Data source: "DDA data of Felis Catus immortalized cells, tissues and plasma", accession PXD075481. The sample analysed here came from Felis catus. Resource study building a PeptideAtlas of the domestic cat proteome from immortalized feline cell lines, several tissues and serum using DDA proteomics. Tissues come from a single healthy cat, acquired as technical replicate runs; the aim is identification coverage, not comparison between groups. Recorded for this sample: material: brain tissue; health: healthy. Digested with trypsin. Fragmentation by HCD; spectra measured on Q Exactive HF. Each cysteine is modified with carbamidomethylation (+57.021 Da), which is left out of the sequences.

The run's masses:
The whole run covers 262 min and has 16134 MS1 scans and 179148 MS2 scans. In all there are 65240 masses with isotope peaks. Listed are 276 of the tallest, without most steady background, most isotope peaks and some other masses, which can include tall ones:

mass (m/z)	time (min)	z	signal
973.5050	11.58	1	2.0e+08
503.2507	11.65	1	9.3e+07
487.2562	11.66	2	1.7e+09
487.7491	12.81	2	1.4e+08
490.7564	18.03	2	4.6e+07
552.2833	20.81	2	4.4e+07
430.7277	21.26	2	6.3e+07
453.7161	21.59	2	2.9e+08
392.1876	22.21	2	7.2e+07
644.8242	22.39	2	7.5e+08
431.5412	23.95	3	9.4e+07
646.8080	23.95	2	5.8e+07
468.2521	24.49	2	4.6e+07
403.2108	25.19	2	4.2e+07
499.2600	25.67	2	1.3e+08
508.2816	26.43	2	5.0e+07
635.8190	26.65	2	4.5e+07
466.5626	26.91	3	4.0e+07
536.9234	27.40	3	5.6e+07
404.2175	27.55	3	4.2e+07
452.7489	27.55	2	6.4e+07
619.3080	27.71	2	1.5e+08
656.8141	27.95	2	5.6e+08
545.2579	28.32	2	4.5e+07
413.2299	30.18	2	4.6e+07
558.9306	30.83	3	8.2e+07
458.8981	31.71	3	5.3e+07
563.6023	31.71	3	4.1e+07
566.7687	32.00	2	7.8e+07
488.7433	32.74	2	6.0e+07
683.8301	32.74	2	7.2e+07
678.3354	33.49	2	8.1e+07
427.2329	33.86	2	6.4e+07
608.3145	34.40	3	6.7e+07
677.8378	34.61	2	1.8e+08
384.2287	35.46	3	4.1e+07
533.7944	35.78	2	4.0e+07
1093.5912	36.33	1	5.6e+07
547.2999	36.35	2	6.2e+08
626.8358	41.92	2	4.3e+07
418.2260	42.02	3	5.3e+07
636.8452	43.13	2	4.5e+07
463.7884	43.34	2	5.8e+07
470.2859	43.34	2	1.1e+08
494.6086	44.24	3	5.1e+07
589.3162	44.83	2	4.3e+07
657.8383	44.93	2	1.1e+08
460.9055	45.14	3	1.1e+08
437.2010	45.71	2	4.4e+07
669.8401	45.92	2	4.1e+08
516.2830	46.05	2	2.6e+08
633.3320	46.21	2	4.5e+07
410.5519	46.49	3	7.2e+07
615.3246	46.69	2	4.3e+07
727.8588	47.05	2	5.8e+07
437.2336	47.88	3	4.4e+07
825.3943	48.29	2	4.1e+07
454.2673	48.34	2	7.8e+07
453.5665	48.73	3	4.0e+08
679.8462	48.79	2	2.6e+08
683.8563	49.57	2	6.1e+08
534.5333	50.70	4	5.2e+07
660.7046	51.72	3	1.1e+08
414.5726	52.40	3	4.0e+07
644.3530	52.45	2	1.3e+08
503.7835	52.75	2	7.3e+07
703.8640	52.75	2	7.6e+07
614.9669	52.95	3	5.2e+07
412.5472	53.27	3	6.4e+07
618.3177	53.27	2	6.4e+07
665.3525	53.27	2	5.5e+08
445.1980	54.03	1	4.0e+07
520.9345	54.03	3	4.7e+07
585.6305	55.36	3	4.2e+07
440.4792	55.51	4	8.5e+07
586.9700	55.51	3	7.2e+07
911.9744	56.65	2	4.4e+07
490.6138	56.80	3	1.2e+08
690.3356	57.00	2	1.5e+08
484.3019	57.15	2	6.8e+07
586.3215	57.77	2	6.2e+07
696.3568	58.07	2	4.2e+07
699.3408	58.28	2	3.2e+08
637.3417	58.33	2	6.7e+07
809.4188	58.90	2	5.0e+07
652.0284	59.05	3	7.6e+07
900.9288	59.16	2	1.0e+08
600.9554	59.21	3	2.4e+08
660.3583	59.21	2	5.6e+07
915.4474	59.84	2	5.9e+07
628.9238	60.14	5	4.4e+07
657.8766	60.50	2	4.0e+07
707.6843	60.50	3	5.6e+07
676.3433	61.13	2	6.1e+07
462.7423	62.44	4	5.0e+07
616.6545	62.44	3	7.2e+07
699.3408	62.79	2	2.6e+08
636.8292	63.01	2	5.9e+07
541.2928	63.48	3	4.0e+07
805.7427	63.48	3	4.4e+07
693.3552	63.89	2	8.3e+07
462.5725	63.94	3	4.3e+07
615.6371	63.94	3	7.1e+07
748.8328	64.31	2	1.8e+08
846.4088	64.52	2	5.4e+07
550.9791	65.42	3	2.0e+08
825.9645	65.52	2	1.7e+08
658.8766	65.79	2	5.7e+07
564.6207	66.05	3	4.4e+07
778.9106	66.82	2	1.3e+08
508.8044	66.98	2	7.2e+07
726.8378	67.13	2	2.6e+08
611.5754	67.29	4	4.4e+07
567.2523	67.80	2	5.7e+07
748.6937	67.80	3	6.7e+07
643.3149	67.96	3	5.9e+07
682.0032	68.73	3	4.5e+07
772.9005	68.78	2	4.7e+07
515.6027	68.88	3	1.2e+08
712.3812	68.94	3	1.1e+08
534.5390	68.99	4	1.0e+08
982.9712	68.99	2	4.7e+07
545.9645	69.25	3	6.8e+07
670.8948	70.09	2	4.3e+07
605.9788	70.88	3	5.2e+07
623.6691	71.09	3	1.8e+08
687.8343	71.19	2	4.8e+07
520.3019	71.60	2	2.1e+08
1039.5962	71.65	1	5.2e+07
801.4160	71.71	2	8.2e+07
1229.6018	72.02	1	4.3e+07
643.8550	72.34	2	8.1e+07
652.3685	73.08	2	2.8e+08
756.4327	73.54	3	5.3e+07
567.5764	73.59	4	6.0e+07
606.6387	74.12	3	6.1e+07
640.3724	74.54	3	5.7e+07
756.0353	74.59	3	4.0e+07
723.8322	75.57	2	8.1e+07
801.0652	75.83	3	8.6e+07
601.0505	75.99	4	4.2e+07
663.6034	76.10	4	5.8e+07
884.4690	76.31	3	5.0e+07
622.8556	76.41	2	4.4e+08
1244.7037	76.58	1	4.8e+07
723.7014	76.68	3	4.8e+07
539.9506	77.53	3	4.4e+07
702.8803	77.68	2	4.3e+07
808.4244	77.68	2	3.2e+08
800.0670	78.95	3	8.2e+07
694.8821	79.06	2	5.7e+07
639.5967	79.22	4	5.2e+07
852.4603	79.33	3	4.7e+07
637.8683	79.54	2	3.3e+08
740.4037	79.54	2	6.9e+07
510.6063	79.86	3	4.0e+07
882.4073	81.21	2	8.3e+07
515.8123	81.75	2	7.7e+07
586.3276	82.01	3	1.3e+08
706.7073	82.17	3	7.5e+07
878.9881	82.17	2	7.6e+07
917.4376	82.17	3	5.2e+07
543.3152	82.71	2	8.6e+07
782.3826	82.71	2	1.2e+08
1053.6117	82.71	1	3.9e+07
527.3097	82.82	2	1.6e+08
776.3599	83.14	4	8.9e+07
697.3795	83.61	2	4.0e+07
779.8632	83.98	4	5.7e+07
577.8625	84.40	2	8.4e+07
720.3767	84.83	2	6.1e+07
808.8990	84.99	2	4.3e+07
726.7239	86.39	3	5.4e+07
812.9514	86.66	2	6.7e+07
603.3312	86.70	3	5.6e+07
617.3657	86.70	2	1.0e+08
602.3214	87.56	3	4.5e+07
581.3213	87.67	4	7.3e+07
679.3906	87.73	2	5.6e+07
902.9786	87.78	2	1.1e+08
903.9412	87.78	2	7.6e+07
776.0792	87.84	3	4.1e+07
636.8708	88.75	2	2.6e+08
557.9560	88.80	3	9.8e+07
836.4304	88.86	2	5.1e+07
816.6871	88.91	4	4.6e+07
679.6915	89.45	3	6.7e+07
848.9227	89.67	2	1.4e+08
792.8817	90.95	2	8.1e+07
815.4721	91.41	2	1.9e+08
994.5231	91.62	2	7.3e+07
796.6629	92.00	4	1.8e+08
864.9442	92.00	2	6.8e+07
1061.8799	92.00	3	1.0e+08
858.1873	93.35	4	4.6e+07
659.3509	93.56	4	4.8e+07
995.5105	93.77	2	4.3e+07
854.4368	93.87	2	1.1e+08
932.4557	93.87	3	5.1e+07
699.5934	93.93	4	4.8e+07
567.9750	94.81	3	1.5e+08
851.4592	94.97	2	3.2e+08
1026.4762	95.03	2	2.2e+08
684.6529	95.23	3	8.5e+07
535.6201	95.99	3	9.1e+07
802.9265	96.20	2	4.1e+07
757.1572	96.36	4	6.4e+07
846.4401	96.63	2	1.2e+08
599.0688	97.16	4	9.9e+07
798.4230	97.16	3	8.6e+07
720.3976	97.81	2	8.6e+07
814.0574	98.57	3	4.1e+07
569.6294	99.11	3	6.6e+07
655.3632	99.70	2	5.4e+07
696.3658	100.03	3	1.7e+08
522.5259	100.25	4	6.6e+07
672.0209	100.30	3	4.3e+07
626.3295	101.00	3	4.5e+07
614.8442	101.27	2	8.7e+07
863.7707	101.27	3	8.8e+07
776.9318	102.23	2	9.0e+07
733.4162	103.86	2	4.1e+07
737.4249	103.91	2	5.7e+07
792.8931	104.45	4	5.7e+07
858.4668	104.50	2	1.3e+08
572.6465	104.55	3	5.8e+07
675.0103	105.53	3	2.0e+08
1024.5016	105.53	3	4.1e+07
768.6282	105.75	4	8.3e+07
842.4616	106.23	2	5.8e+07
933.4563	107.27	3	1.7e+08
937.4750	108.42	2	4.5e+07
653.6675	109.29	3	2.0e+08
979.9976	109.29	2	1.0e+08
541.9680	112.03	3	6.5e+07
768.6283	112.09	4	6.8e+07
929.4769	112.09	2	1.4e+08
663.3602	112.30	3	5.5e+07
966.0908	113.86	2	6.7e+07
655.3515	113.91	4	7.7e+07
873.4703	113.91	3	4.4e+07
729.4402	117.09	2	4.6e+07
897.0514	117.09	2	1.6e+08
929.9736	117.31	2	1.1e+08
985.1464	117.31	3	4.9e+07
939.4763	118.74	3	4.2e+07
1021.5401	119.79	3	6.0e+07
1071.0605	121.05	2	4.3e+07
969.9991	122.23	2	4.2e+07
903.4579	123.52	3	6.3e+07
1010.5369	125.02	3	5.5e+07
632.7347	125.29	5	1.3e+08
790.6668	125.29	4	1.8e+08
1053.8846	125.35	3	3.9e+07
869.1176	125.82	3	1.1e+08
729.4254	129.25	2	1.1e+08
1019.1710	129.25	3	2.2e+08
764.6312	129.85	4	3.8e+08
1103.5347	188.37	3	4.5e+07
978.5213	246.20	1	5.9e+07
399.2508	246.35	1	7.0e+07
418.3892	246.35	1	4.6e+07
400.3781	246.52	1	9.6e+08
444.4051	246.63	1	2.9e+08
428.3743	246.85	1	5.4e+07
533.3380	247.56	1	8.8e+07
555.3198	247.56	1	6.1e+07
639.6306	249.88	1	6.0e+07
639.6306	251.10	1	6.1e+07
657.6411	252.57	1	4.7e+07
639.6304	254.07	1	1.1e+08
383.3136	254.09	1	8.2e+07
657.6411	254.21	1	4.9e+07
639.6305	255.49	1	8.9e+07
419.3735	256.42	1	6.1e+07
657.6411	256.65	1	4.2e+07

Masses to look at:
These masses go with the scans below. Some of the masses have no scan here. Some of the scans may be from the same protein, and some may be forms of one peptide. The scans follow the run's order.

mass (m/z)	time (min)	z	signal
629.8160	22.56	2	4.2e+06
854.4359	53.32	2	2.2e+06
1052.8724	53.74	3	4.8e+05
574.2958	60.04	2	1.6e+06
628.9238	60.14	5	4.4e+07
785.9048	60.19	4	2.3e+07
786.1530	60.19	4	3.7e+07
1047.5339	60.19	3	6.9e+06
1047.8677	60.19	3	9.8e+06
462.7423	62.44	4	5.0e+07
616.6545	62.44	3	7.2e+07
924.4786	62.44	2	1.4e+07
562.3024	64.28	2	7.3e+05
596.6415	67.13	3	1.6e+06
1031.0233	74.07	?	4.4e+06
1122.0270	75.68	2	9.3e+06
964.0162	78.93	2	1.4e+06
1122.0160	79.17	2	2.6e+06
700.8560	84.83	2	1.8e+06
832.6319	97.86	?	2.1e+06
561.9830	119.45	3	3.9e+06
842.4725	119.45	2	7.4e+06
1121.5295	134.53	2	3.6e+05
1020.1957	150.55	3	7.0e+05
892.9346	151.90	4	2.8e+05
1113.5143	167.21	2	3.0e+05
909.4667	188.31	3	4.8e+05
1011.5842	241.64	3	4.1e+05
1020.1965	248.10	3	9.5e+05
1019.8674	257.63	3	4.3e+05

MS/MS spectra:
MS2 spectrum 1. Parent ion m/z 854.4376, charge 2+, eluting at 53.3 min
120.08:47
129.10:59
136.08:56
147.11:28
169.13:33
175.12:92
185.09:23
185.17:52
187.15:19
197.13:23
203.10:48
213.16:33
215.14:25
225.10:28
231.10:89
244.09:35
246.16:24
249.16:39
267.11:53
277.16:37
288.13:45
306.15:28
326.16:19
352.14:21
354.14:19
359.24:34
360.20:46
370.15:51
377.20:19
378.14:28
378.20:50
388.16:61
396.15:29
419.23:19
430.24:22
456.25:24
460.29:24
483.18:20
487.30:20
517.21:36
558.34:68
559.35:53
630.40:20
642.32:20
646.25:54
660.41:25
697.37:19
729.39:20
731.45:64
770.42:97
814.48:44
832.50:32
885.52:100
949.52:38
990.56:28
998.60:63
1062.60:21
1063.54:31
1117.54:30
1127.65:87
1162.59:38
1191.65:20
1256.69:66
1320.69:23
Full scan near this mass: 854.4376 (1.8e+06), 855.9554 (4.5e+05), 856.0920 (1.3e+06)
Peaks accounted for: {"175.12": "y1", "359.24": "y3", "460.29": "y4", "559.35": "y5", "660.41": "y6", "731.45": "y7", "949.52": "y9", "1062.60": "y10", "1191.65": "y11", "1320.69": "y12", "729.39": "y13++", "388.16": "b3", "517.21": "b4", "646.25": "b5", "814.48": "y8-CH4SO", "885.52": "y9-CH4SO", "998.60": "y10-CH4SO", "1127.65": "y11-CH4SO", "1256.69": "y12-CH4SO", "697.37": "y13-CH4SO++", "370.15": "b3-H2O", "354.14": "internal SHE", "378.14": "internal HEE-H2O", "396.15": "internal HEE", "483.18": "internal SHEE", "136.08": "Imm-Y"}
Best candidate: YSHEEIAM[Oxidation]ATVTALR
Assignment confidence: very high

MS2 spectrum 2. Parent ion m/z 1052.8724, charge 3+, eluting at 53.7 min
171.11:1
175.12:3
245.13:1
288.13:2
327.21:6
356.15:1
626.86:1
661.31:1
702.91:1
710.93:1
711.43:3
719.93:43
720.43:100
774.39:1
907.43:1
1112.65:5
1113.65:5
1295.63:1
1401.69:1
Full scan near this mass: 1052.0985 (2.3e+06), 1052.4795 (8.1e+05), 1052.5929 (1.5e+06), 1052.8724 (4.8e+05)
Peaks accounted for: {"907.43": "y8", "661.31": "b6", "774.39": "b7"}
Best candidate: ALSDHHIYLEGTLLKPNM[Oxidation]VTPGHACTHK
Assignment confidence: low

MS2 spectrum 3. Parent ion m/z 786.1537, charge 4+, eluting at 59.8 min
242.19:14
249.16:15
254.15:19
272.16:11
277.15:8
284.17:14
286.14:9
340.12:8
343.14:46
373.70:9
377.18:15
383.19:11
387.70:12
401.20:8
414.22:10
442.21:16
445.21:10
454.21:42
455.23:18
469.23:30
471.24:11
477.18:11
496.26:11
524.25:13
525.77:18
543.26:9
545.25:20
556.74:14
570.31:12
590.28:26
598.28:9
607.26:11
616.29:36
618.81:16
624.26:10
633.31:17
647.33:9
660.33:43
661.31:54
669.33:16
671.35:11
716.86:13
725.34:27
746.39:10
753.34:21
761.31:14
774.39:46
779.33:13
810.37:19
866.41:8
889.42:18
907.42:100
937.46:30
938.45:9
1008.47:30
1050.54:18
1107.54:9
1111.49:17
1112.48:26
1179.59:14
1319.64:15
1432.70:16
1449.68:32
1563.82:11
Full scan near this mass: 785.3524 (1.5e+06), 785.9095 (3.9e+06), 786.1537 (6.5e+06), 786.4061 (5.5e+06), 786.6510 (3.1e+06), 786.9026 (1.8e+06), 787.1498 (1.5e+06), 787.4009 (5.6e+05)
Peaks accounted for: {"284.17": "y2", "545.25": "y4", "616.29": "y5", "753.34": "y6", "377.18": "y6++", "810.37": "y7", "907.42": "y8", "454.21": "y8++", "1008.47": "y9", "1107.54": "y10", "1449.68": "y13", "725.34": "y13++", "272.16": "b3", "524.25": "b5", "661.31": "b6", "774.39": "b7", "387.70": "b7++", "937.46": "b8", "469.23": "b8++", "1050.54": "b9", "525.77": "b9++", "1179.59": "b10", "618.81": "b11++", "669.33": "b12++", "1563.82": "b14", "598.28": "y5-H2O", "889.42": "y8-H2O", "445.21": "y8-H2O++", "254.15": "b3-H2O", "1319.64": "b12-H2O", "660.33": "b12-H2O++", "633.31": "a6", "746.39": "a7", "242.19": "internal LK", "249.16": "internal IY-CO", "277.15": "internal IY", "340.12": "internal SDH", "343.14": "internal PNM", "401.20": "internal LEGT", "414.22": "internal HIY", "442.21": "internal PNMV", "471.24": "internal KPNM", "477.18": "internal SDHH", "543.26": "internal PNMVT", "624.26": "internal PGHACT"}
Best candidate: ALSDHHIYLEGTLLKPNMVTPGHACTHK with an M+1 precursor
Assignment confidence: very high

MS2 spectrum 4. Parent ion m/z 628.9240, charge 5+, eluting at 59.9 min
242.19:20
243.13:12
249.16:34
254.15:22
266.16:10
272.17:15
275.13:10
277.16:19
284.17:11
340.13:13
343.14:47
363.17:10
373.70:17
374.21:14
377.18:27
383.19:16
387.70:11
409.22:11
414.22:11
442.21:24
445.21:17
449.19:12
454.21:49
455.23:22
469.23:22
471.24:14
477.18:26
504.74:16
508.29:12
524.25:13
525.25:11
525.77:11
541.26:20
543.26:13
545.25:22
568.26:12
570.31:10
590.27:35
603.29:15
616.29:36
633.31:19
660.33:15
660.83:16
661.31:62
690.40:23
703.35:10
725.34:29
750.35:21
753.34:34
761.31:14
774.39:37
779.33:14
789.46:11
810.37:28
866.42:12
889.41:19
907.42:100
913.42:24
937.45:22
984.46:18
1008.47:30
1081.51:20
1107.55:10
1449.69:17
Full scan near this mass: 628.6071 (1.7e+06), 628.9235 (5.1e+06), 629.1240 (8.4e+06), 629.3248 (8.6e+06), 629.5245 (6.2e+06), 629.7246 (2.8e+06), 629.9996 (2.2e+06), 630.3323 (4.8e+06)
Peaks accounted for: {"284.17": "y2", "545.25": "y4", "616.29": "y5", "753.34": "y6", "377.18": "y6++", "810.37": "y7", "907.42": "y8", "454.21": "y8++", "1008.47": "y9", "504.74": "y9++", "1107.55": "y10", "1449.69": "y13", "725.34": "y13++", "524.25": "b5", "661.31": "b6", "774.39": "b7", "387.70": "b7++", "937.45": "b8", "469.23": "b8++", "525.77": "b9++", "266.16": "y2-H2O", "889.41": "y8-H2O", "445.21": "y8-H2O++", "254.15": "b3-H2O", "660.33": "b12-H2O++", "633.31": "a6", "242.19": "internal LK", "243.13": "internal LE", "249.16": "internal IY-CO", "275.13": "internal HH", "277.16": "internal IY", "340.13": "internal SDH", "343.14": "internal PNM", "414.22": "internal HIY", "442.21": "internal PNMV", "471.24": "internal KPNM", "477.18": "internal SDHH", "543.26": "internal PNMVT", "660.83": "b12-H2O++ isotope"}
Best candidate: ALSDHHIYLEGTLLKPNMVTPGHACTHK
Assignment confidence: very high

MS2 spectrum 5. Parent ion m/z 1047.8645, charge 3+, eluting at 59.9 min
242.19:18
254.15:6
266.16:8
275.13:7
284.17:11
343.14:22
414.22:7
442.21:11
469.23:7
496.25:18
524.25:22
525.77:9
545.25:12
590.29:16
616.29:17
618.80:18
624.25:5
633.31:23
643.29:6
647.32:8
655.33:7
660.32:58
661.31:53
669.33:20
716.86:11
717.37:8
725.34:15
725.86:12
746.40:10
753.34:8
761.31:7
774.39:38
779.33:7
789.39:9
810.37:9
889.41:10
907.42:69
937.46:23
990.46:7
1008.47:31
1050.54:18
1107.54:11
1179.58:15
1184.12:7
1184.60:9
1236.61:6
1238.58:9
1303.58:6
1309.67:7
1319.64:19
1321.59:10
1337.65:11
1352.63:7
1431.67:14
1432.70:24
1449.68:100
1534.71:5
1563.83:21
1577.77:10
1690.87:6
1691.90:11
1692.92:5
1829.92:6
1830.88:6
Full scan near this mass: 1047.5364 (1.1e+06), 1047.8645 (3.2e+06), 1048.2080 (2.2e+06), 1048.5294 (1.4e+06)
Peaks accounted for: {"284.17": "y2", "545.25": "y4", "616.29": "y5", "753.34": "y6", "810.37": "y7", "907.42": "y8", "1008.47": "y9", "1107.54": "y10", "1238.58": "y11", "1352.63": "y12", "1449.68": "y13", "725.34": "y13++", "1577.77": "y14", "789.39": "y14++", "1690.87": "y15", "1184.12": "y21++", "524.25": "b5", "661.31": "b6", "774.39": "b7", "937.46": "b8", "469.23": "b8++", "1050.54": "b9", "525.77": "b9++", "1179.58": "b10", "590.29": "b10++", "1236.61": "b11", "618.80": "b11++", "1337.65": "b12", "669.33": "b12++", "1563.83": "b14", "1691.90": "b15", "266.16": "y2-H2O", "889.41": "y8-H2O", "990.46": "y9-H2O", "1431.67": "y13-H2O", "254.15": "b3-H2O", "643.29": "b6-H2O", "1319.64": "b12-H2O", "660.32": "b12-H2O++", "716.86": "b13-H2O++", "496.25": "a5", "633.31": "a6", "746.40": "a7", "242.19": "internal LK", "275.13": "internal HH", "343.14": "internal PNM", "442.21": "internal PNMV"}
Best candidate: ALSDHHIYLEGTLLKPNMVTPGHACTHK with an M+1 precursor
Assignment confidence: very high

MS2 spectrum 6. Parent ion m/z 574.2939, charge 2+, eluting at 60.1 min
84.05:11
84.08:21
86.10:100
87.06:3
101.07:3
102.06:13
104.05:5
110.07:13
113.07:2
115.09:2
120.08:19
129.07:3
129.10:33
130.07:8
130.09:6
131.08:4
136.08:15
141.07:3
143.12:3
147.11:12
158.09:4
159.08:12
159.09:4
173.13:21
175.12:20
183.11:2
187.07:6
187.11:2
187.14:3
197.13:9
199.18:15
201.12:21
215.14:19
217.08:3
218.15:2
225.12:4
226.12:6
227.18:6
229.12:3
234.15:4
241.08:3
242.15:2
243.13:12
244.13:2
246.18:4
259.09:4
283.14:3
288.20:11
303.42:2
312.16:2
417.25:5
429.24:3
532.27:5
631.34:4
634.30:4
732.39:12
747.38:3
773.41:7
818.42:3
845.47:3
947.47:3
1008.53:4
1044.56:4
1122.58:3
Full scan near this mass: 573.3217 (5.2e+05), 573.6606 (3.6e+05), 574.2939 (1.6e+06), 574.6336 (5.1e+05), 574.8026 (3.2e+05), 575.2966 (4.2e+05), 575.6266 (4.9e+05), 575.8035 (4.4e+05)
Peaks accounted for: {"175.12": "y1", "634.30": "y5", "747.38": "y6", "818.42": "y7", "201.12": "b2", "158.09": "y1-NH3", "183.11": "b2-H2O", "312.16": "b3-H2O", "173.13": "a2", "84.05": "Imm-E-H2O", "86.10": "Imm-L/I", "101.07": "Imm-Q", "102.06": "Imm-E", "104.05": "Imm-M"}
Best candidate: SLEAIAEQMR
Assignment confidence: very high
Looks chimeric with: ILAGDKNYITVDELR, charge 3, m/z 573.98; its peaks: b2 227.18, y2 288.20, y4 532.27, y5 631.34, y6 732.39, y7 845.47, y8 1008.53, y9 1122.58

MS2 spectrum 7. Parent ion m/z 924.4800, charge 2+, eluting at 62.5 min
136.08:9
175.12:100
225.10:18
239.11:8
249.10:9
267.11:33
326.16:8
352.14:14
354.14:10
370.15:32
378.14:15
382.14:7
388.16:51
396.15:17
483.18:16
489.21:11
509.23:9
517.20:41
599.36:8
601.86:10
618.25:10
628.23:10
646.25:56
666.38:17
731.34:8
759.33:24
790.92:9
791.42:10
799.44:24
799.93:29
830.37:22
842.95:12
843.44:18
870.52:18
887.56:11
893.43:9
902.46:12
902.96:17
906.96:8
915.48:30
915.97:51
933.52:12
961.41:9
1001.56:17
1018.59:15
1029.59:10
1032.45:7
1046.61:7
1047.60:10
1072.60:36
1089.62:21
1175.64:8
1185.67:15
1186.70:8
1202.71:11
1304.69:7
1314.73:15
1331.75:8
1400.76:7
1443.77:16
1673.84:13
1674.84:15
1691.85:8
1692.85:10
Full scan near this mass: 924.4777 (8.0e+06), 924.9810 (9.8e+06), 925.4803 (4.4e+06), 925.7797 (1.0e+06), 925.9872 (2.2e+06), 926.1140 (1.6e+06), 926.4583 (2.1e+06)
Compared with scan 1, the neutral mass is about 140.08 Da heavier. The peaks in common include that scan's b3, b4, b5 and y1. Shifted by that mass, divided by the ion's charge: scan 1's y9 to 1089.62 (y10 here), y10 to 1202.71 (y11 here), y11 to 1331.75 (y12 here), y13++ to 799.44 (y14++ here).
Peaks accounted for: {"175.12": "y1", "1018.59": "y9", "1089.62": "y10", "1202.71": "y11", "601.86": "y11++", "1331.75": "y12", "666.38": "y12++", "799.44": "y14++", "842.95": "y15++", "388.16": "b3", "517.20": "b4", "646.25": "b5", "759.33": "b6", "830.37": "b7", "961.41": "b8", "1032.45": "b9", "1673.84": "b15", "599.36": "y5-NH3", "870.52": "y8-NH3", "1001.56": "y9-NH3", "1072.60": "y10-NH3", "1185.67": "y11-NH3", "1314.73": "y12-NH3", "1443.77": "y13-NH3", "790.92": "y14-NH3++", "370.15": "b3-H2O", "628.23": "b5-H2O", "489.21": "a4", "618.25": "a5", "731.34": "a6", "915.48": "p-H2O++", "915.97": "p-NH3++", "225.10": "internal SH", "239.11": "internal HE-CO", "249.10": "internal HE-H2O", "267.11": "internal HE", "378.14": "internal HEE-H2O", "396.15": "internal HEE", "483.18": "internal SHEE", "509.23": "internal HEEI", "136.08": "Imm-Y", "791.42": "y14-NH3++ isotope", "843.44": "y15++ isotope", "1674.84": "b15 isotope"}
Best candidate: YSHEEIAMATVTALRR
Assignment confidence: very high

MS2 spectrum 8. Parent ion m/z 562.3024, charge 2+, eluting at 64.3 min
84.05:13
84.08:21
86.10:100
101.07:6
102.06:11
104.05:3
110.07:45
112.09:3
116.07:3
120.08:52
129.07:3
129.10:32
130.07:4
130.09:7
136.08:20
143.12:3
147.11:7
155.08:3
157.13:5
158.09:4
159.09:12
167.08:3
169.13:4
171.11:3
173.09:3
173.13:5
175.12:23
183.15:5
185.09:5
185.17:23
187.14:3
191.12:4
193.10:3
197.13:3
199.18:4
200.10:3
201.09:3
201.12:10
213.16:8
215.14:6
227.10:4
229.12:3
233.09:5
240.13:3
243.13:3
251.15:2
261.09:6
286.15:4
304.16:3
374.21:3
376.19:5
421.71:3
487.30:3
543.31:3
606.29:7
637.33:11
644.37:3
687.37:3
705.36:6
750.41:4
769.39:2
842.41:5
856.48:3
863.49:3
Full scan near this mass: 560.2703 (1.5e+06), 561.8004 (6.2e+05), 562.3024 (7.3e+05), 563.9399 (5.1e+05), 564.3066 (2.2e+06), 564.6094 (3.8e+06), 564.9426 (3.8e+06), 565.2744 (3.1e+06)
Peaks accounted for: {"175.12": "y1", "304.16": "y2", "637.33": "y5", "750.41": "y6", "863.49": "y7", "261.09": "b2", "158.09": "y1-NH3", "286.15": "y2-H2O", "102.06": "a1", "233.09": "a2", "84.05": "Imm-E-H2O", "86.10": "Imm-L/I", "104.05": "Imm-M", "112.09": "Imm-R-NH3", "136.08": "Imm-Y"}
Best candidate: EMLIGIYER
Assignment confidence: high

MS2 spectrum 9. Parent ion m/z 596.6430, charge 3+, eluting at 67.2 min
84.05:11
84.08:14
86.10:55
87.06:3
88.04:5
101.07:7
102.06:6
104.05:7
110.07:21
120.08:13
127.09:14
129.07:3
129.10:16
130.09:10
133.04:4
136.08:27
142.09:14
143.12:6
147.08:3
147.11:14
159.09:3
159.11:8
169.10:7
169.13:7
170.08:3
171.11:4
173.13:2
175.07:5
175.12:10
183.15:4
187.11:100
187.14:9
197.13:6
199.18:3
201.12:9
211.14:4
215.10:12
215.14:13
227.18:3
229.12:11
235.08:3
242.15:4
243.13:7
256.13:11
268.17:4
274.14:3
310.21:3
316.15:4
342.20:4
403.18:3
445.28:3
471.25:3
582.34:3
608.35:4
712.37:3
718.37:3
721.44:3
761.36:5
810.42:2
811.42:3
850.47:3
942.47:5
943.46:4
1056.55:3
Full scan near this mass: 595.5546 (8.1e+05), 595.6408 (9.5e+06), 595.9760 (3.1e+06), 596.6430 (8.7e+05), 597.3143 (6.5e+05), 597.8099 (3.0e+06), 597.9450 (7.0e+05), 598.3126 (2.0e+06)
Peaks accounted for: {"147.11": "y1", "718.37": "y6", "211.14": "b2", "712.37": "b6", "129.10": "y1-H2O", "130.09": "y1-NH3", "183.15": "a2", "84.05": "Imm-E-H2O", "84.08": "Imm-K-NH3", "86.10": "Imm-L/I", "88.04": "Imm-D", "101.07": "Imm-Q", "102.06": "Imm-E", "104.05": "Imm-M", "133.04": "Imm-C(cam)"}
Best candidate: LPLVECVQMTQDVQK
Assignment confidence: high

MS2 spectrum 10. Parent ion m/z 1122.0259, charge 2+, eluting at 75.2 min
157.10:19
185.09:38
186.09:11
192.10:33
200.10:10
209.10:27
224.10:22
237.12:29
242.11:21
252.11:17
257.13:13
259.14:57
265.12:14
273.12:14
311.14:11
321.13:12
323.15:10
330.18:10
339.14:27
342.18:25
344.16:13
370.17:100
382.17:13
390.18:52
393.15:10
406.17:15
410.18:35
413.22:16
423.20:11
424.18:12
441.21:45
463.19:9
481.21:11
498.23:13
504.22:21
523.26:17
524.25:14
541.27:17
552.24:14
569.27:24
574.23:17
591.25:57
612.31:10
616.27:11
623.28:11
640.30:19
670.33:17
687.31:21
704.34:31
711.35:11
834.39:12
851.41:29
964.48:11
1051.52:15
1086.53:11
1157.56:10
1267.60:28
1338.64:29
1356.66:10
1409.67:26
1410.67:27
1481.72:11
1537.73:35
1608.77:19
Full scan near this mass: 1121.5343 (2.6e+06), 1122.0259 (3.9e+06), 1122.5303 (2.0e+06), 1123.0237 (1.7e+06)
Peaks accounted for: {"390.18": "y3", "504.22": "y4", "591.25": "y5", "704.34": "y6", "851.41": "y7", "964.48": "y8", "1051.52": "y9", "1267.60": "y11", "1338.64": "y12", "1409.67": "y13", "1537.73": "y15", "1608.77": "y16", "265.12": "b2", "574.23": "y5-NH3", "834.39": "y7-NH3", "344.16": "b3-H2O", "616.27": "b6-H2O", "687.31": "b7-H2O", "237.12": "a2", "200.10": "internal AGA", "224.10": "internal PSG-H2O", "242.11": "internal PSG", "257.13": "internal GQA", "273.12": "internal SGQ", "321.13": "internal SNH-H2O", "323.15": "internal NHA", "339.14": "internal SNH", "370.17": "internal PSGQ", "410.18": "internal SNHA", "441.21": "internal PSGQA", "498.23": "internal PSGQAG", "1410.67": "y13 isotope"}
Best candidate: YTPSGQAGAAASESLFISNHAY with an M+1 precursor
Assignment confidence: high

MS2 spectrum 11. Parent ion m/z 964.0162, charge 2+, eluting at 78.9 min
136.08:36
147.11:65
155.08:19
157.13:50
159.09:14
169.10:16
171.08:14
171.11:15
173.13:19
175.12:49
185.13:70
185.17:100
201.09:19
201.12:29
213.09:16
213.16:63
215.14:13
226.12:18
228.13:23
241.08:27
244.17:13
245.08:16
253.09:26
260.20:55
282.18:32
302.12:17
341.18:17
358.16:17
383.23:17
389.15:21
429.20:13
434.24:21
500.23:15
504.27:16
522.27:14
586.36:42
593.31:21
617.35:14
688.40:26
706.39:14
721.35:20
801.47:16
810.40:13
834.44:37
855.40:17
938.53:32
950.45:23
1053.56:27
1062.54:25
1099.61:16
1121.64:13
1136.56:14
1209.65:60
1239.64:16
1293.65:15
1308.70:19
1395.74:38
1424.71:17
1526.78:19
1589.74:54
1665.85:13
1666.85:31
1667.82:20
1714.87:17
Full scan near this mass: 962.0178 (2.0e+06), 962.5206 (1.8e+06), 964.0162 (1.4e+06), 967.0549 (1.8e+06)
Peaks accounted for: {"147.11": "y1", "260.20": "y2", "504.27": "y4", "617.35": "y5", "688.40": "y6", "801.47": "y7", "938.53": "y8", "1053.56": "y9", "1209.65": "y11", "1308.70": "y12", "1395.74": "y13", "1526.78": "y14", "1714.87": "y16", "213.16": "b2", "1239.64": "b12", "1667.82": "b16", "282.18": "b3-H2O", "383.23": "b4-H2O", "185.17": "a2", "358.16": "internal LDE", "429.20": "internal ALDE"}
Best candidate: VISTMSVGVDHLALDEIK
Assignment confidence: very high

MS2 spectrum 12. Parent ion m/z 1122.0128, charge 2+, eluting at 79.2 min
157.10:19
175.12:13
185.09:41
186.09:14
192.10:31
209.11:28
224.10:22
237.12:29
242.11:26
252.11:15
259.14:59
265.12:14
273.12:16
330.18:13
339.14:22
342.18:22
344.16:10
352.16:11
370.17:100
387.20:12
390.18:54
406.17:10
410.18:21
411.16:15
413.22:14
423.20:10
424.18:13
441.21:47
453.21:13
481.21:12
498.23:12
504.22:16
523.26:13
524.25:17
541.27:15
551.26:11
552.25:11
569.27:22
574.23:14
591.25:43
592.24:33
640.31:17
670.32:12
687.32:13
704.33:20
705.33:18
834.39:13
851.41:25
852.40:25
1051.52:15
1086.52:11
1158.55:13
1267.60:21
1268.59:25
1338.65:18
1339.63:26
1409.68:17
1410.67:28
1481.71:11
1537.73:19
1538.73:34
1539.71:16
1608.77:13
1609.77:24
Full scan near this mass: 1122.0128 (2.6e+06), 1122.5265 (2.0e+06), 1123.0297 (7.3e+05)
Peaks accounted for: {"390.18": "y3", "504.22": "y4", "591.25": "y5", "704.33": "y6", "851.41": "y7", "1051.52": "y9", "1267.60": "y11", "1338.65": "y12", "1409.68": "y13", "1537.73": "y15", "1608.77": "y16", "265.12": "b2", "705.33": "b7", "1538.73": "b16", "574.23": "y5-NH3", "834.39": "y7-NH3", "344.16": "b3-H2O", "687.32": "b7-H2O", "237.12": "a2", "224.10": "internal PSG-H2O", "242.11": "internal PSG", "273.12": "internal SGQ", "339.14": "internal SNH", "370.17": "internal PSGQ", "410.18": "internal SNHA", "441.21": "internal PSGQA", "498.23": "internal PSGQAG", "1609.77": "y16 isotope"}
Best candidate: YTPSGQAGAAASESLFISNHAY with an M+1 precursor
Assignment confidence: moderate

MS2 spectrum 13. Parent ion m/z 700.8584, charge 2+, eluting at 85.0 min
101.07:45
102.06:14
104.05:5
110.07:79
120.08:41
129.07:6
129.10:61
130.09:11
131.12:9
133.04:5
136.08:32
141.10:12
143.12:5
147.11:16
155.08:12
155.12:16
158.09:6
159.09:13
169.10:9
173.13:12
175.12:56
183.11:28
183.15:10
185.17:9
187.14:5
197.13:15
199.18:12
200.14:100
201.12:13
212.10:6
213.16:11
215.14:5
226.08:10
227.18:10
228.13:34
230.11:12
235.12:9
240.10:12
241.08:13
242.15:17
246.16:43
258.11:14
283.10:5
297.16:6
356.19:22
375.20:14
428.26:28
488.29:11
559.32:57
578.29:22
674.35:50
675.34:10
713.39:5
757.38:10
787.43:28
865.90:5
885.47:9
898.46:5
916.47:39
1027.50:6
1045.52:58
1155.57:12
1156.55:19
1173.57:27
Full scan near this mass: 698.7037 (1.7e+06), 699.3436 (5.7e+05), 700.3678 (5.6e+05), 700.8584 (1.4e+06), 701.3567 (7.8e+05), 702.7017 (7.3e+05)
Peaks accounted for: {"175.12": "y1", "246.16": "y2", "375.20": "y3", "488.29": "y4", "559.32": "y5", "674.35": "y6", "787.43": "y7", "916.47": "y8", "1045.52": "y9", "1173.57": "y10", "228.13": "b2", "356.19": "b3", "1155.57": "b10", "158.09": "y1-NH3", "898.46": "y8-H2O", "1027.50": "y9-H2O", "1156.55": "y10-NH3", "578.29": "y10-H2O++", "200.14": "a2", "230.11": "internal QE-CO", "240.10": "internal QE-H2O", "242.15": "internal LQ", "258.11": "internal QE", "101.07": "Imm-Q", "102.06": "Imm-E"}
Best candidate: NLQEEIDALEAR
Assignment confidence: very high

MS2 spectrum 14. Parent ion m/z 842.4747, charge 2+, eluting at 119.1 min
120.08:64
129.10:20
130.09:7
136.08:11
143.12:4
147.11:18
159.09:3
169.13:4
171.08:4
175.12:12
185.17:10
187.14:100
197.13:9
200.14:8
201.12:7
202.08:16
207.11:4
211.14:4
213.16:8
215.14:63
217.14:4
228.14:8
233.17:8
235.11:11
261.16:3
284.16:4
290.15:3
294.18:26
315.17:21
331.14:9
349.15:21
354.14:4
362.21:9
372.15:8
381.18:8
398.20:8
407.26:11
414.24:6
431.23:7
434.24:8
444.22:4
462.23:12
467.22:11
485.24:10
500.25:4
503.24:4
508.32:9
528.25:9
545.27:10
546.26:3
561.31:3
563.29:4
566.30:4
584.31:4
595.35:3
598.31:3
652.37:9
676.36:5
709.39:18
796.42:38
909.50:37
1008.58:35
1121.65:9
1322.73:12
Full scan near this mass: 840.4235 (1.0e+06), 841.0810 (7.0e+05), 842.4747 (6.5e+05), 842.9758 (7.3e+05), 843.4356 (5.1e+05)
Peaks accounted for: {"147.11": "y1", "294.18": "y2", "407.26": "y3", "508.32": "y4", "595.35": "y5", "652.37": "y6", "709.39": "y7", "796.42": "y8", "909.50": "y9", "1008.58": "y10", "1121.65": "y11", "1322.73": "y13", "215.14": "b2", "362.21": "b3", "563.29": "b5", "676.36": "b6", "129.10": "y1-H2O", "130.09": "y1-NH3", "197.13": "b2-H2O", "431.23": "b4-H2O", "545.27": "b5-H2O", "546.26": "b5-NH3", "187.14": "a2", "185.17": "internal IV-CO", "200.14": "internal NI-CO", "201.12": "internal LS", "202.08": "internal SN", "207.11": "internal FS-CO", "213.16": "internal IV", "228.14": "internal NI", "233.17": "internal LF-CO", "235.11": "internal FS", "261.16": "internal LF", "315.17": "internal SNI", "331.14": "internal FSN-H2O", "349.15": "internal FSN", "414.24": "internal SNIV", "462.23": "internal LFSN", "120.08": "Imm-F"}
Best candidate: TLFSNIVLSGGSTLFK
Assignment confidence: very high

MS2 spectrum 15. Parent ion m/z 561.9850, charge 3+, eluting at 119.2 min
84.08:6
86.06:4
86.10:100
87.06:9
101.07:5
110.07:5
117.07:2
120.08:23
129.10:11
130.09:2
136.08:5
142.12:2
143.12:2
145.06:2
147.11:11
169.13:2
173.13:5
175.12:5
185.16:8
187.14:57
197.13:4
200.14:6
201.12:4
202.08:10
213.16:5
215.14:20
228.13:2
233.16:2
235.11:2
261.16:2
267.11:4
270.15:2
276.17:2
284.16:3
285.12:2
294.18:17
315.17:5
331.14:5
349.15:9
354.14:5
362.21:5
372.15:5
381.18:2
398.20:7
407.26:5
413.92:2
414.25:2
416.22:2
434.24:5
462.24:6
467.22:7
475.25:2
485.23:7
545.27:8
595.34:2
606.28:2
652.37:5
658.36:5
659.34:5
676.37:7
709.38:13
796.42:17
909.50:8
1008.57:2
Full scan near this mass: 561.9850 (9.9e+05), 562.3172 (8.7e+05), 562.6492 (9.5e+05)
The same neutral mass as scan 14, in a different charge state and at about the same time. Shared peaks include scan 14's y1, y2, y3, y6, y7, y8, y9 and y10.
Peaks accounted for: {"147.11": "y1", "294.18": "y2", "407.26": "y3", "652.37": "y6", "709.38": "y7", "796.42": "y8", "909.50": "y9", "1008.57": "y10", "215.14": "b2", "362.21": "b3", "676.37": "b6", "129.10": "y1-H2O", "130.09": "y1-NH3", "276.17": "y2-H2O", "197.13": "b2-H2O", "545.27": "b5-H2O", "658.36": "b6-H2O", "659.34": "b6-NH3", "187.14": "a2", "117.07": "internal SG-CO", "145.06": "internal SG", "173.13": "internal LS-CO", "185.16": "internal IV-CO", "200.14": "internal NI-CO", "201.12": "internal LS", "202.08": "internal SN", "213.16": "internal IV", "228.13": "internal NI", "233.16": "internal LF-CO", "235.11": "internal FS", "261.16": "internal LF", "315.17": "internal SNI", "331.14": "internal FSN-H2O", "349.15": "internal FSN", "462.24": "internal LFSN", "84.08": "Imm-K-NH3", "86.10": "Imm-L/I", "87.06": "Imm-N", "120.08": "Imm-F"}
Best candidate: TLFSNIVLSGGSTLFK
Assignment confidence: very high

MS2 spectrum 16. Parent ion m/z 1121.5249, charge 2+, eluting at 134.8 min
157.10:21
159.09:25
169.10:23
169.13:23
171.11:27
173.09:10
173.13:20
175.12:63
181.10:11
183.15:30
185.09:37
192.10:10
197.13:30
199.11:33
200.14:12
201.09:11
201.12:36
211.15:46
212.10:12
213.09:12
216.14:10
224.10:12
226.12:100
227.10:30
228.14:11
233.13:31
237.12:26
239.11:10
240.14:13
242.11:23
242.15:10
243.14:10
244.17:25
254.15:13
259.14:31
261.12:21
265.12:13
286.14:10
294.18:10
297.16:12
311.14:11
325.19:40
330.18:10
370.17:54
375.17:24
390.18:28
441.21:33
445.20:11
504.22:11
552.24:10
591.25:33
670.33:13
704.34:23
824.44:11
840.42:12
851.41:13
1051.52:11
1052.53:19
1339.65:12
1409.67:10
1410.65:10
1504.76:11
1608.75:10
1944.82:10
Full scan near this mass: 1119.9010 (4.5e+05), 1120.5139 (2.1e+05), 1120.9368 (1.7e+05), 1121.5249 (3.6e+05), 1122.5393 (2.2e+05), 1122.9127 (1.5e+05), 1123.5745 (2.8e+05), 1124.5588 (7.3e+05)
Peaks accounted for: {"390.18": "y3", "504.22": "y4", "591.25": "y5", "704.34": "y6", "851.41": "y7", "1051.52": "y9", "1409.67": "y13", "1608.75": "y16", "265.12": "b2", "237.12": "a2"}
Best candidate: YTPSGQAGAAASESLFISNHAY
Assignment confidence: high

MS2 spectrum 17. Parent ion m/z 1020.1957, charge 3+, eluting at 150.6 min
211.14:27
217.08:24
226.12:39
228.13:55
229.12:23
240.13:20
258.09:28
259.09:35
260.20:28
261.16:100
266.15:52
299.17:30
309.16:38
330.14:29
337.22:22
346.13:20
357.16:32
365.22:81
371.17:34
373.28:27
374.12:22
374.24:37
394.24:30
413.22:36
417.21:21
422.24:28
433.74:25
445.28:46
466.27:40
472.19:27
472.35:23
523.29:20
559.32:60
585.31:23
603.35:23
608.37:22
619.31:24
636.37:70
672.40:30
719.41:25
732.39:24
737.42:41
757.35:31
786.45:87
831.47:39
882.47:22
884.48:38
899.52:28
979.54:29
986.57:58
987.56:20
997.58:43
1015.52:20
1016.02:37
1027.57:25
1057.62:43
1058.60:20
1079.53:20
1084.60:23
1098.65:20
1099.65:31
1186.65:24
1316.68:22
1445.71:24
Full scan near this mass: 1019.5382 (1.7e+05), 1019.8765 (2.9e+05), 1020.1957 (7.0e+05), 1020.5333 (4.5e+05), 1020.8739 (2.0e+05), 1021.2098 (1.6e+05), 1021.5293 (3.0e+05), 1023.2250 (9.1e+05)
Peaks accounted for: {"261.16": "y2", "374.24": "y3", "445.28": "y4", "559.32": "y5", "672.40": "y6", "786.45": "y7", "899.52": "y8", "986.57": "y9", "1186.65": "y11", "466.27": "b5", "1084.60": "b11", "585.31": "y11-NH3++", "266.15": "internal PPA", "299.17": "internal LNA", "346.13": "internal SEE", "365.22": "internal VPPA", "413.22": "internal NLNA", "523.29": "internal PPAVTG"}
Best candidate: TVPPAVTGITFLSGGQSEEEASINLNAINK with an M+1 precursor
Assignment confidence: very low
Other contenders: TVPPAVTGITFLSGGQ[Deamidated]SEEEASINLNAINK (very low)

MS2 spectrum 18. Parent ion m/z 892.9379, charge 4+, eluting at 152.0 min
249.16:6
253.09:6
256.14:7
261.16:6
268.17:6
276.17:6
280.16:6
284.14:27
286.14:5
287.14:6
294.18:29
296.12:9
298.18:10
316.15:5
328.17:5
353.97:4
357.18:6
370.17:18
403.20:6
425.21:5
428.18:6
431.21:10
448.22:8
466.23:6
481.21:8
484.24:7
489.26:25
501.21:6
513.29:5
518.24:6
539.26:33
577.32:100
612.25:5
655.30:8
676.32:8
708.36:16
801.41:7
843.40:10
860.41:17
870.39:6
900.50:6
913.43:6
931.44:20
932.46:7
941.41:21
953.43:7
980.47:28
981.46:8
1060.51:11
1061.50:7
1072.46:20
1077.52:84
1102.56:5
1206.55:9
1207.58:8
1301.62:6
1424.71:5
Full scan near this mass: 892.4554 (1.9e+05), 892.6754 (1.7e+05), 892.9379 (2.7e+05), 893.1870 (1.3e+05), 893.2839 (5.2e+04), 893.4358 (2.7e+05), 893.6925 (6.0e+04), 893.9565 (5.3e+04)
Peaks accounted for: no assignments
Best candidate: none found

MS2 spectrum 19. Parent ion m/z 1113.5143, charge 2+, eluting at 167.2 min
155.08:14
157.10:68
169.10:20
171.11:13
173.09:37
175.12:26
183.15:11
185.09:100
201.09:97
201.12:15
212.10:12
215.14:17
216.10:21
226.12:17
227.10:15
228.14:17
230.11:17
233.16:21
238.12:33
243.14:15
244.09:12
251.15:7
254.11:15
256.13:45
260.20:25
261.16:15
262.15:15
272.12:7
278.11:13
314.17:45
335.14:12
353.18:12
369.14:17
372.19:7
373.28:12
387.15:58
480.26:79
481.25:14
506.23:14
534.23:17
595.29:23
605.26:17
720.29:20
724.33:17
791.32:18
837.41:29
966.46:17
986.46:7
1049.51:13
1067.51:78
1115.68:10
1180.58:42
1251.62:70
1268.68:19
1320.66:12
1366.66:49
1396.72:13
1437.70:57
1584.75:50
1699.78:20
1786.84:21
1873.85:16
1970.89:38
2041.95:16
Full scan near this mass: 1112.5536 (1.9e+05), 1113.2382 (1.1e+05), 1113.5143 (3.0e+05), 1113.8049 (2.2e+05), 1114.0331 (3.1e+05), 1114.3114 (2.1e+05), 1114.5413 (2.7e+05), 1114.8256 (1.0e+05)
Peaks accounted for: {"175.12": "y1", "262.15": "y2", "480.26": "y4", "595.29": "y5", "724.33": "y6", "837.41": "y7", "966.46": "y8", "1067.51": "y9", "1180.58": "y10", "1251.62": "y11", "1366.66": "y12", "1437.70": "y13", "1584.75": "y14", "1699.78": "y15", "1786.84": "y16", "1873.85": "y17", "1970.89": "y18", "2041.95": "y19", "185.09": "b2", "256.13": "b3", "353.18": "b4", "1049.51": "y9-H2O", "238.12": "b3-H2O", "157.10": "a2", "228.14": "a3", "169.10": "internal PA", "215.14": "internal IT", "243.14": "internal EL", "254.11": "internal PSS-H2O", "272.12": "internal PSS", "387.15": "internal PSSD", "534.23": "internal PSSDF", "605.26": "internal PSSDFA"}
Best candidate: SPAPSSDFADAITELEDAFSR
Assignment confidence: very high

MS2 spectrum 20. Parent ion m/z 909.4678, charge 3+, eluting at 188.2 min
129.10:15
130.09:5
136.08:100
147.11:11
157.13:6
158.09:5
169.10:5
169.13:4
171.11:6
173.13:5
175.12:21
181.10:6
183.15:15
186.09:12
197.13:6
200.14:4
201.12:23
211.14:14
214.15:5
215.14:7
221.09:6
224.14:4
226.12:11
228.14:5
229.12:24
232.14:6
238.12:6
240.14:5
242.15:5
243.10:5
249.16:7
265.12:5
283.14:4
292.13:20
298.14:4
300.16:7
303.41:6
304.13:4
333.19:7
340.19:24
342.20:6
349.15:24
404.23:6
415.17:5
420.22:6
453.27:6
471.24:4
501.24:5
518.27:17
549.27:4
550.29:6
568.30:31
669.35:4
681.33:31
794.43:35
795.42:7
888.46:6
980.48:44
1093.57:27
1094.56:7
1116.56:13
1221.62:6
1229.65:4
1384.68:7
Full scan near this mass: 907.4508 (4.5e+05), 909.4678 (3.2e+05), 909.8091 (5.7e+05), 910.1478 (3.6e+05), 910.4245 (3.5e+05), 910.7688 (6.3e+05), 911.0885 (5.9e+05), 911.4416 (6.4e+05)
Peaks accounted for: {"175.12": "y1", "232.14": "y2", "333.19": "y3", "404.23": "y4", "518.27": "y5", "681.33": "y6", "794.43": "y7", "980.48": "y9", "1093.57": "y10", "1221.62": "y11", "1384.68": "y12", "221.09": "b2", "349.15": "b3", "549.27": "b5", "888.46": "b8", "1116.56": "b10", "1229.65": "b11", "158.09": "y1-NH3", "501.24": "y5-NH3", "173.13": "internal VT-CO", "183.15": "internal PL-CO", "186.09": "internal GQ", "200.14": "internal QV-CO", "201.12": "internal VT", "211.14": "internal PL", "214.15": "internal QL-CO", "228.14": "internal QV", "229.12": "internal ID", "242.15": "internal QL", "292.13": "internal YQ", "300.16": "internal LAD", "340.19": "internal PLE", "342.20": "internal IDI", "453.27": "internal PLEI", "471.24": "internal LEID", "568.30": "internal PLEID", "136.08": "Imm-Y"}
Best candidate: YGQVTPLEIDILYQLADLYNATGR
Assignment confidence: very high

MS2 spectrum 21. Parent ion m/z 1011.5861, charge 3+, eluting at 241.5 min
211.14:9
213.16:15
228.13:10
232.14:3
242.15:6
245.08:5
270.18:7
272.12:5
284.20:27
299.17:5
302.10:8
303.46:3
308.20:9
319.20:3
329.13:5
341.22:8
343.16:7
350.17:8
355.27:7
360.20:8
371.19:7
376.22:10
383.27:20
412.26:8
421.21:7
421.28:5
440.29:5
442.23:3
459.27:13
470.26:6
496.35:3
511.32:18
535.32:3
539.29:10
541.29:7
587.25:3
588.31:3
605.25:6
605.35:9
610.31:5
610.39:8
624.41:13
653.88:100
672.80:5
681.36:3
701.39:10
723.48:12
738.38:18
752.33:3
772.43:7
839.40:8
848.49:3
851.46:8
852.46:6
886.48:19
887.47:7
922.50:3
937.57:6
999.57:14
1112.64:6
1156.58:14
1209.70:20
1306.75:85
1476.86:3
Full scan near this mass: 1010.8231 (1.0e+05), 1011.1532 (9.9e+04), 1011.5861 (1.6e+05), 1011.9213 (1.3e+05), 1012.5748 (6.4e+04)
Peaks accounted for: {"360.20": "y3", "459.27": "y4", "772.43": "y15++", "999.57": "y19++", "242.15": "b3"}
Best candidate: LGAHVQTLITVLQNQAPLGLFSISAVANR with an M+1 precursor
Assignment confidence: very low
Other contenders: PHVVVLVATVRALKM[Oxidation]HGGGPTVTAGLPLPK with an M+1 precursor (very low)

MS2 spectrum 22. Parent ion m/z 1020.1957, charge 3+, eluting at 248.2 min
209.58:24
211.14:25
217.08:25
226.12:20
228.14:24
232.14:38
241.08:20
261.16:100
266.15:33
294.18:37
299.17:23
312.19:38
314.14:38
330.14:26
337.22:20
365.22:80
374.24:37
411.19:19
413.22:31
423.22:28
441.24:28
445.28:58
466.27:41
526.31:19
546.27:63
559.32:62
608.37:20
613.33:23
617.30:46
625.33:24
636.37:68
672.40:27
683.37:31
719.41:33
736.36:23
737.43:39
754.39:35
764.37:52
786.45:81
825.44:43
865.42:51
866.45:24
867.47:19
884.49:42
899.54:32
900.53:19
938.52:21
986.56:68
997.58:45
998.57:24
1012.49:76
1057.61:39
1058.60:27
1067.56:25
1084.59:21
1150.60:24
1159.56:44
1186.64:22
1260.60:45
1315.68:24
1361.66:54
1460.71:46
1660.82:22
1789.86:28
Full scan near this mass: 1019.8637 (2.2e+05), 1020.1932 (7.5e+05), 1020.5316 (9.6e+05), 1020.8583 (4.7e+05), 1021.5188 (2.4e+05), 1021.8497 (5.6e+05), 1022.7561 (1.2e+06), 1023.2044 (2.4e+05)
Peaks accounted for: {"261.16": "y2", "374.24": "y3", "445.28": "y4", "559.32": "y5", "672.40": "y6", "786.45": "y7", "899.54": "y8", "986.56": "y9", "1057.61": "y10", "1186.64": "y11", "1315.68": "y12", "466.27": "b5", "1084.59": "b11", "1159.56": "y22-NH3++", "266.15": "internal PPA", "294.18": "internal VPP", "299.17": "internal LNA", "330.14": "internal SGGQ", "365.22": "internal VPPA", "413.22": "internal NLNA"}
Best candidate: TVPPAVTGITFLSGGQSEEEASINLNAINK with an M+1 precursor
Assignment confidence: moderate
Other contenders: TVPPAVTGITFLSGGQ[Deamidated]SEEEASINLNAINK (very low)

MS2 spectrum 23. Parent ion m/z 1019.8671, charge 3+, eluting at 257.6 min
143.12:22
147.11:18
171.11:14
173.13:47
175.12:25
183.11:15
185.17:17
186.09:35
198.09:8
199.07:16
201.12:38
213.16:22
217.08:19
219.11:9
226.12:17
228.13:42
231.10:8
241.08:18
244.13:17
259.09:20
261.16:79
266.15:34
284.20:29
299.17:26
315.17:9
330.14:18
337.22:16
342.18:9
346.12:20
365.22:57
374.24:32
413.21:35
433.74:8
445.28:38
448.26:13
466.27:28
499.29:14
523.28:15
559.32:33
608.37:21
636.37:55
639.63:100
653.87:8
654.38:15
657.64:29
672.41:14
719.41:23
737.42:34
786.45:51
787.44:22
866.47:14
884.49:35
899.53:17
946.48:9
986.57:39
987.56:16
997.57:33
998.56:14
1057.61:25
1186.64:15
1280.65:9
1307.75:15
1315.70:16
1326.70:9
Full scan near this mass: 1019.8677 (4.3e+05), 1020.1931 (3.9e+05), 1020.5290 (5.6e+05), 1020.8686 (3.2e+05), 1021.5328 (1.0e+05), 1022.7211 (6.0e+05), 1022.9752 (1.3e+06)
Peaks accounted for: {"147.11": "y1", "261.16": "y2", "374.24": "y3", "445.28": "y4", "559.32": "y5", "672.41": "y6", "786.45": "y7", "899.53": "y8", "986.57": "y9", "1057.61": "y10", "1186.64": "y11", "1315.70": "y12", "201.12": "b2", "466.27": "b5", "244.13": "y2-NH3", "183.11": "b2-H2O", "448.26": "b5-H2O", "173.13": "a2", "266.15": "internal PPA", "299.17": "internal LNA", "315.17": "internal SIN", "342.18": "internal NLN", "346.12": "internal SEE", "365.22": "internal VPPA", "413.21": "internal NLNA", "523.28": "internal PPAVTG"}
Best candidate: TVPPAVTGITFLSGGQSEEEASINLNAINK
Assignment confidence: high

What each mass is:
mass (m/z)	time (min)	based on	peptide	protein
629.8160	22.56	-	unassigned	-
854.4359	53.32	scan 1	YSHEEIAM[Oxidation]ATVTALR	ALDOA
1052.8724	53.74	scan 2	ALSDHHIYLEGTLLKPNM[Oxidation]VTPGHACTHK (uncertain)	ALDOA, if the peptide is right
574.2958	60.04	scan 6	SLEAIAEQMR	PFKP
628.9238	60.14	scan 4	ALSDHHIYLEGTLLKPNMVTPGHACTHK	ALDOA
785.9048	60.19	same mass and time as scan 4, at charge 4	ALSDHHIYLEGTLLKPNMVTPGHACTHK	ALDOA
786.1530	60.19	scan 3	ALSDHHIYLEGTLLKPNMVTPGHACTHK with an M+1 precursor	ALDOA
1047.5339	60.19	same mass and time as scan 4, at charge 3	ALSDHHIYLEGTLLKPNMVTPGHACTHK	ALDOA
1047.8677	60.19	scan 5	ALSDHHIYLEGTLLKPNMVTPGHACTHK with an M+1 precursor	ALDOA
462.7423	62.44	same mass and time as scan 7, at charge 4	YSHEEIAMATVTALRR	ALDOA
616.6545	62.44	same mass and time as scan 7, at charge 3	YSHEEIAMATVTALRR	ALDOA
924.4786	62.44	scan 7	YSHEEIAMATVTALRR	ALDOA
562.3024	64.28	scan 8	EMLIGIYER	IQSEC1
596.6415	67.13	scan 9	LPLVECVQMTQDVQK	PFKP
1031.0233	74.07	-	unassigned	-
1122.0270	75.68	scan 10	YTPSGQAGAAASESLFISNHAY with an M+1 precursor	ALDOA
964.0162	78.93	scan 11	VISTMSVGVDHLALDEIK	GRHPR
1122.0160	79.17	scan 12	YTPSGQAGAAASESLFISNHAY with an M+1 precursor (uncertain)	ALDOA, if the peptide is right
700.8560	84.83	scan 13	NLQEEIDALEAR	PFDN4
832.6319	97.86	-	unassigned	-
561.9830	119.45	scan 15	TLFSNIVLSGGSTLFK	ACTR1A
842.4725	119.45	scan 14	TLFSNIVLSGGSTLFK	ACTR1A
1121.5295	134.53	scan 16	YTPSGQAGAAASESLFISNHAY	ALDOA
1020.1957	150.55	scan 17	TVPPAVTGITFLSGGQSEEEASINLNAINK with an M+1 precursor (only a guess)	ALDOA, if the peptide is right
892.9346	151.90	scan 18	unassigned	-
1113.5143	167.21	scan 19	SPAPSSDFADAITELEDAFSR	IQSEC1
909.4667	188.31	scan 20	YGQVTPLEIDILYQLADLYNATGR	SLC25A12
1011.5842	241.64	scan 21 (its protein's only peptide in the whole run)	LGAHVQTLITVLQNQAPLGLFSISAVANR with an M+1 precursor (only a guess)	ADGRV1, if the peptide is right (rests on one peptide)
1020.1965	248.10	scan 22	TVPPAVTGITFLSGGQSEEEASINLNAINK with an M+1 precursor (uncertain)	ALDOA
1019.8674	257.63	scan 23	TVPPAVTGITFLSGGQSEEEASINLNAINK	ALDOA

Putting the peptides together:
- Scans 1, 3, 4, 5, 7, 10, 16, 22 and 23: 5 peptides of Fructose-bisphosphate aldolase (ALDOA, A0ABI7ZTN8). These scans cover residues 295-368 and 422-443 of its 443 residues. Scans 2, 12 and 17 may belong here too.
- Scans 6 and 9: 2 peptides of ATP-dependent 6-phosphofructokinase (PFKP, A0ABI7YTJ9). These scans cover residues 487-501 and 619-628 of its 973 residues.
- Scans 8 and 19: 2 peptides of SEC7 domain-containing protein (IQSEC1, A0ABI7WTW2). These scans cover residues 248-268 and 721-729 of its 1159 residues.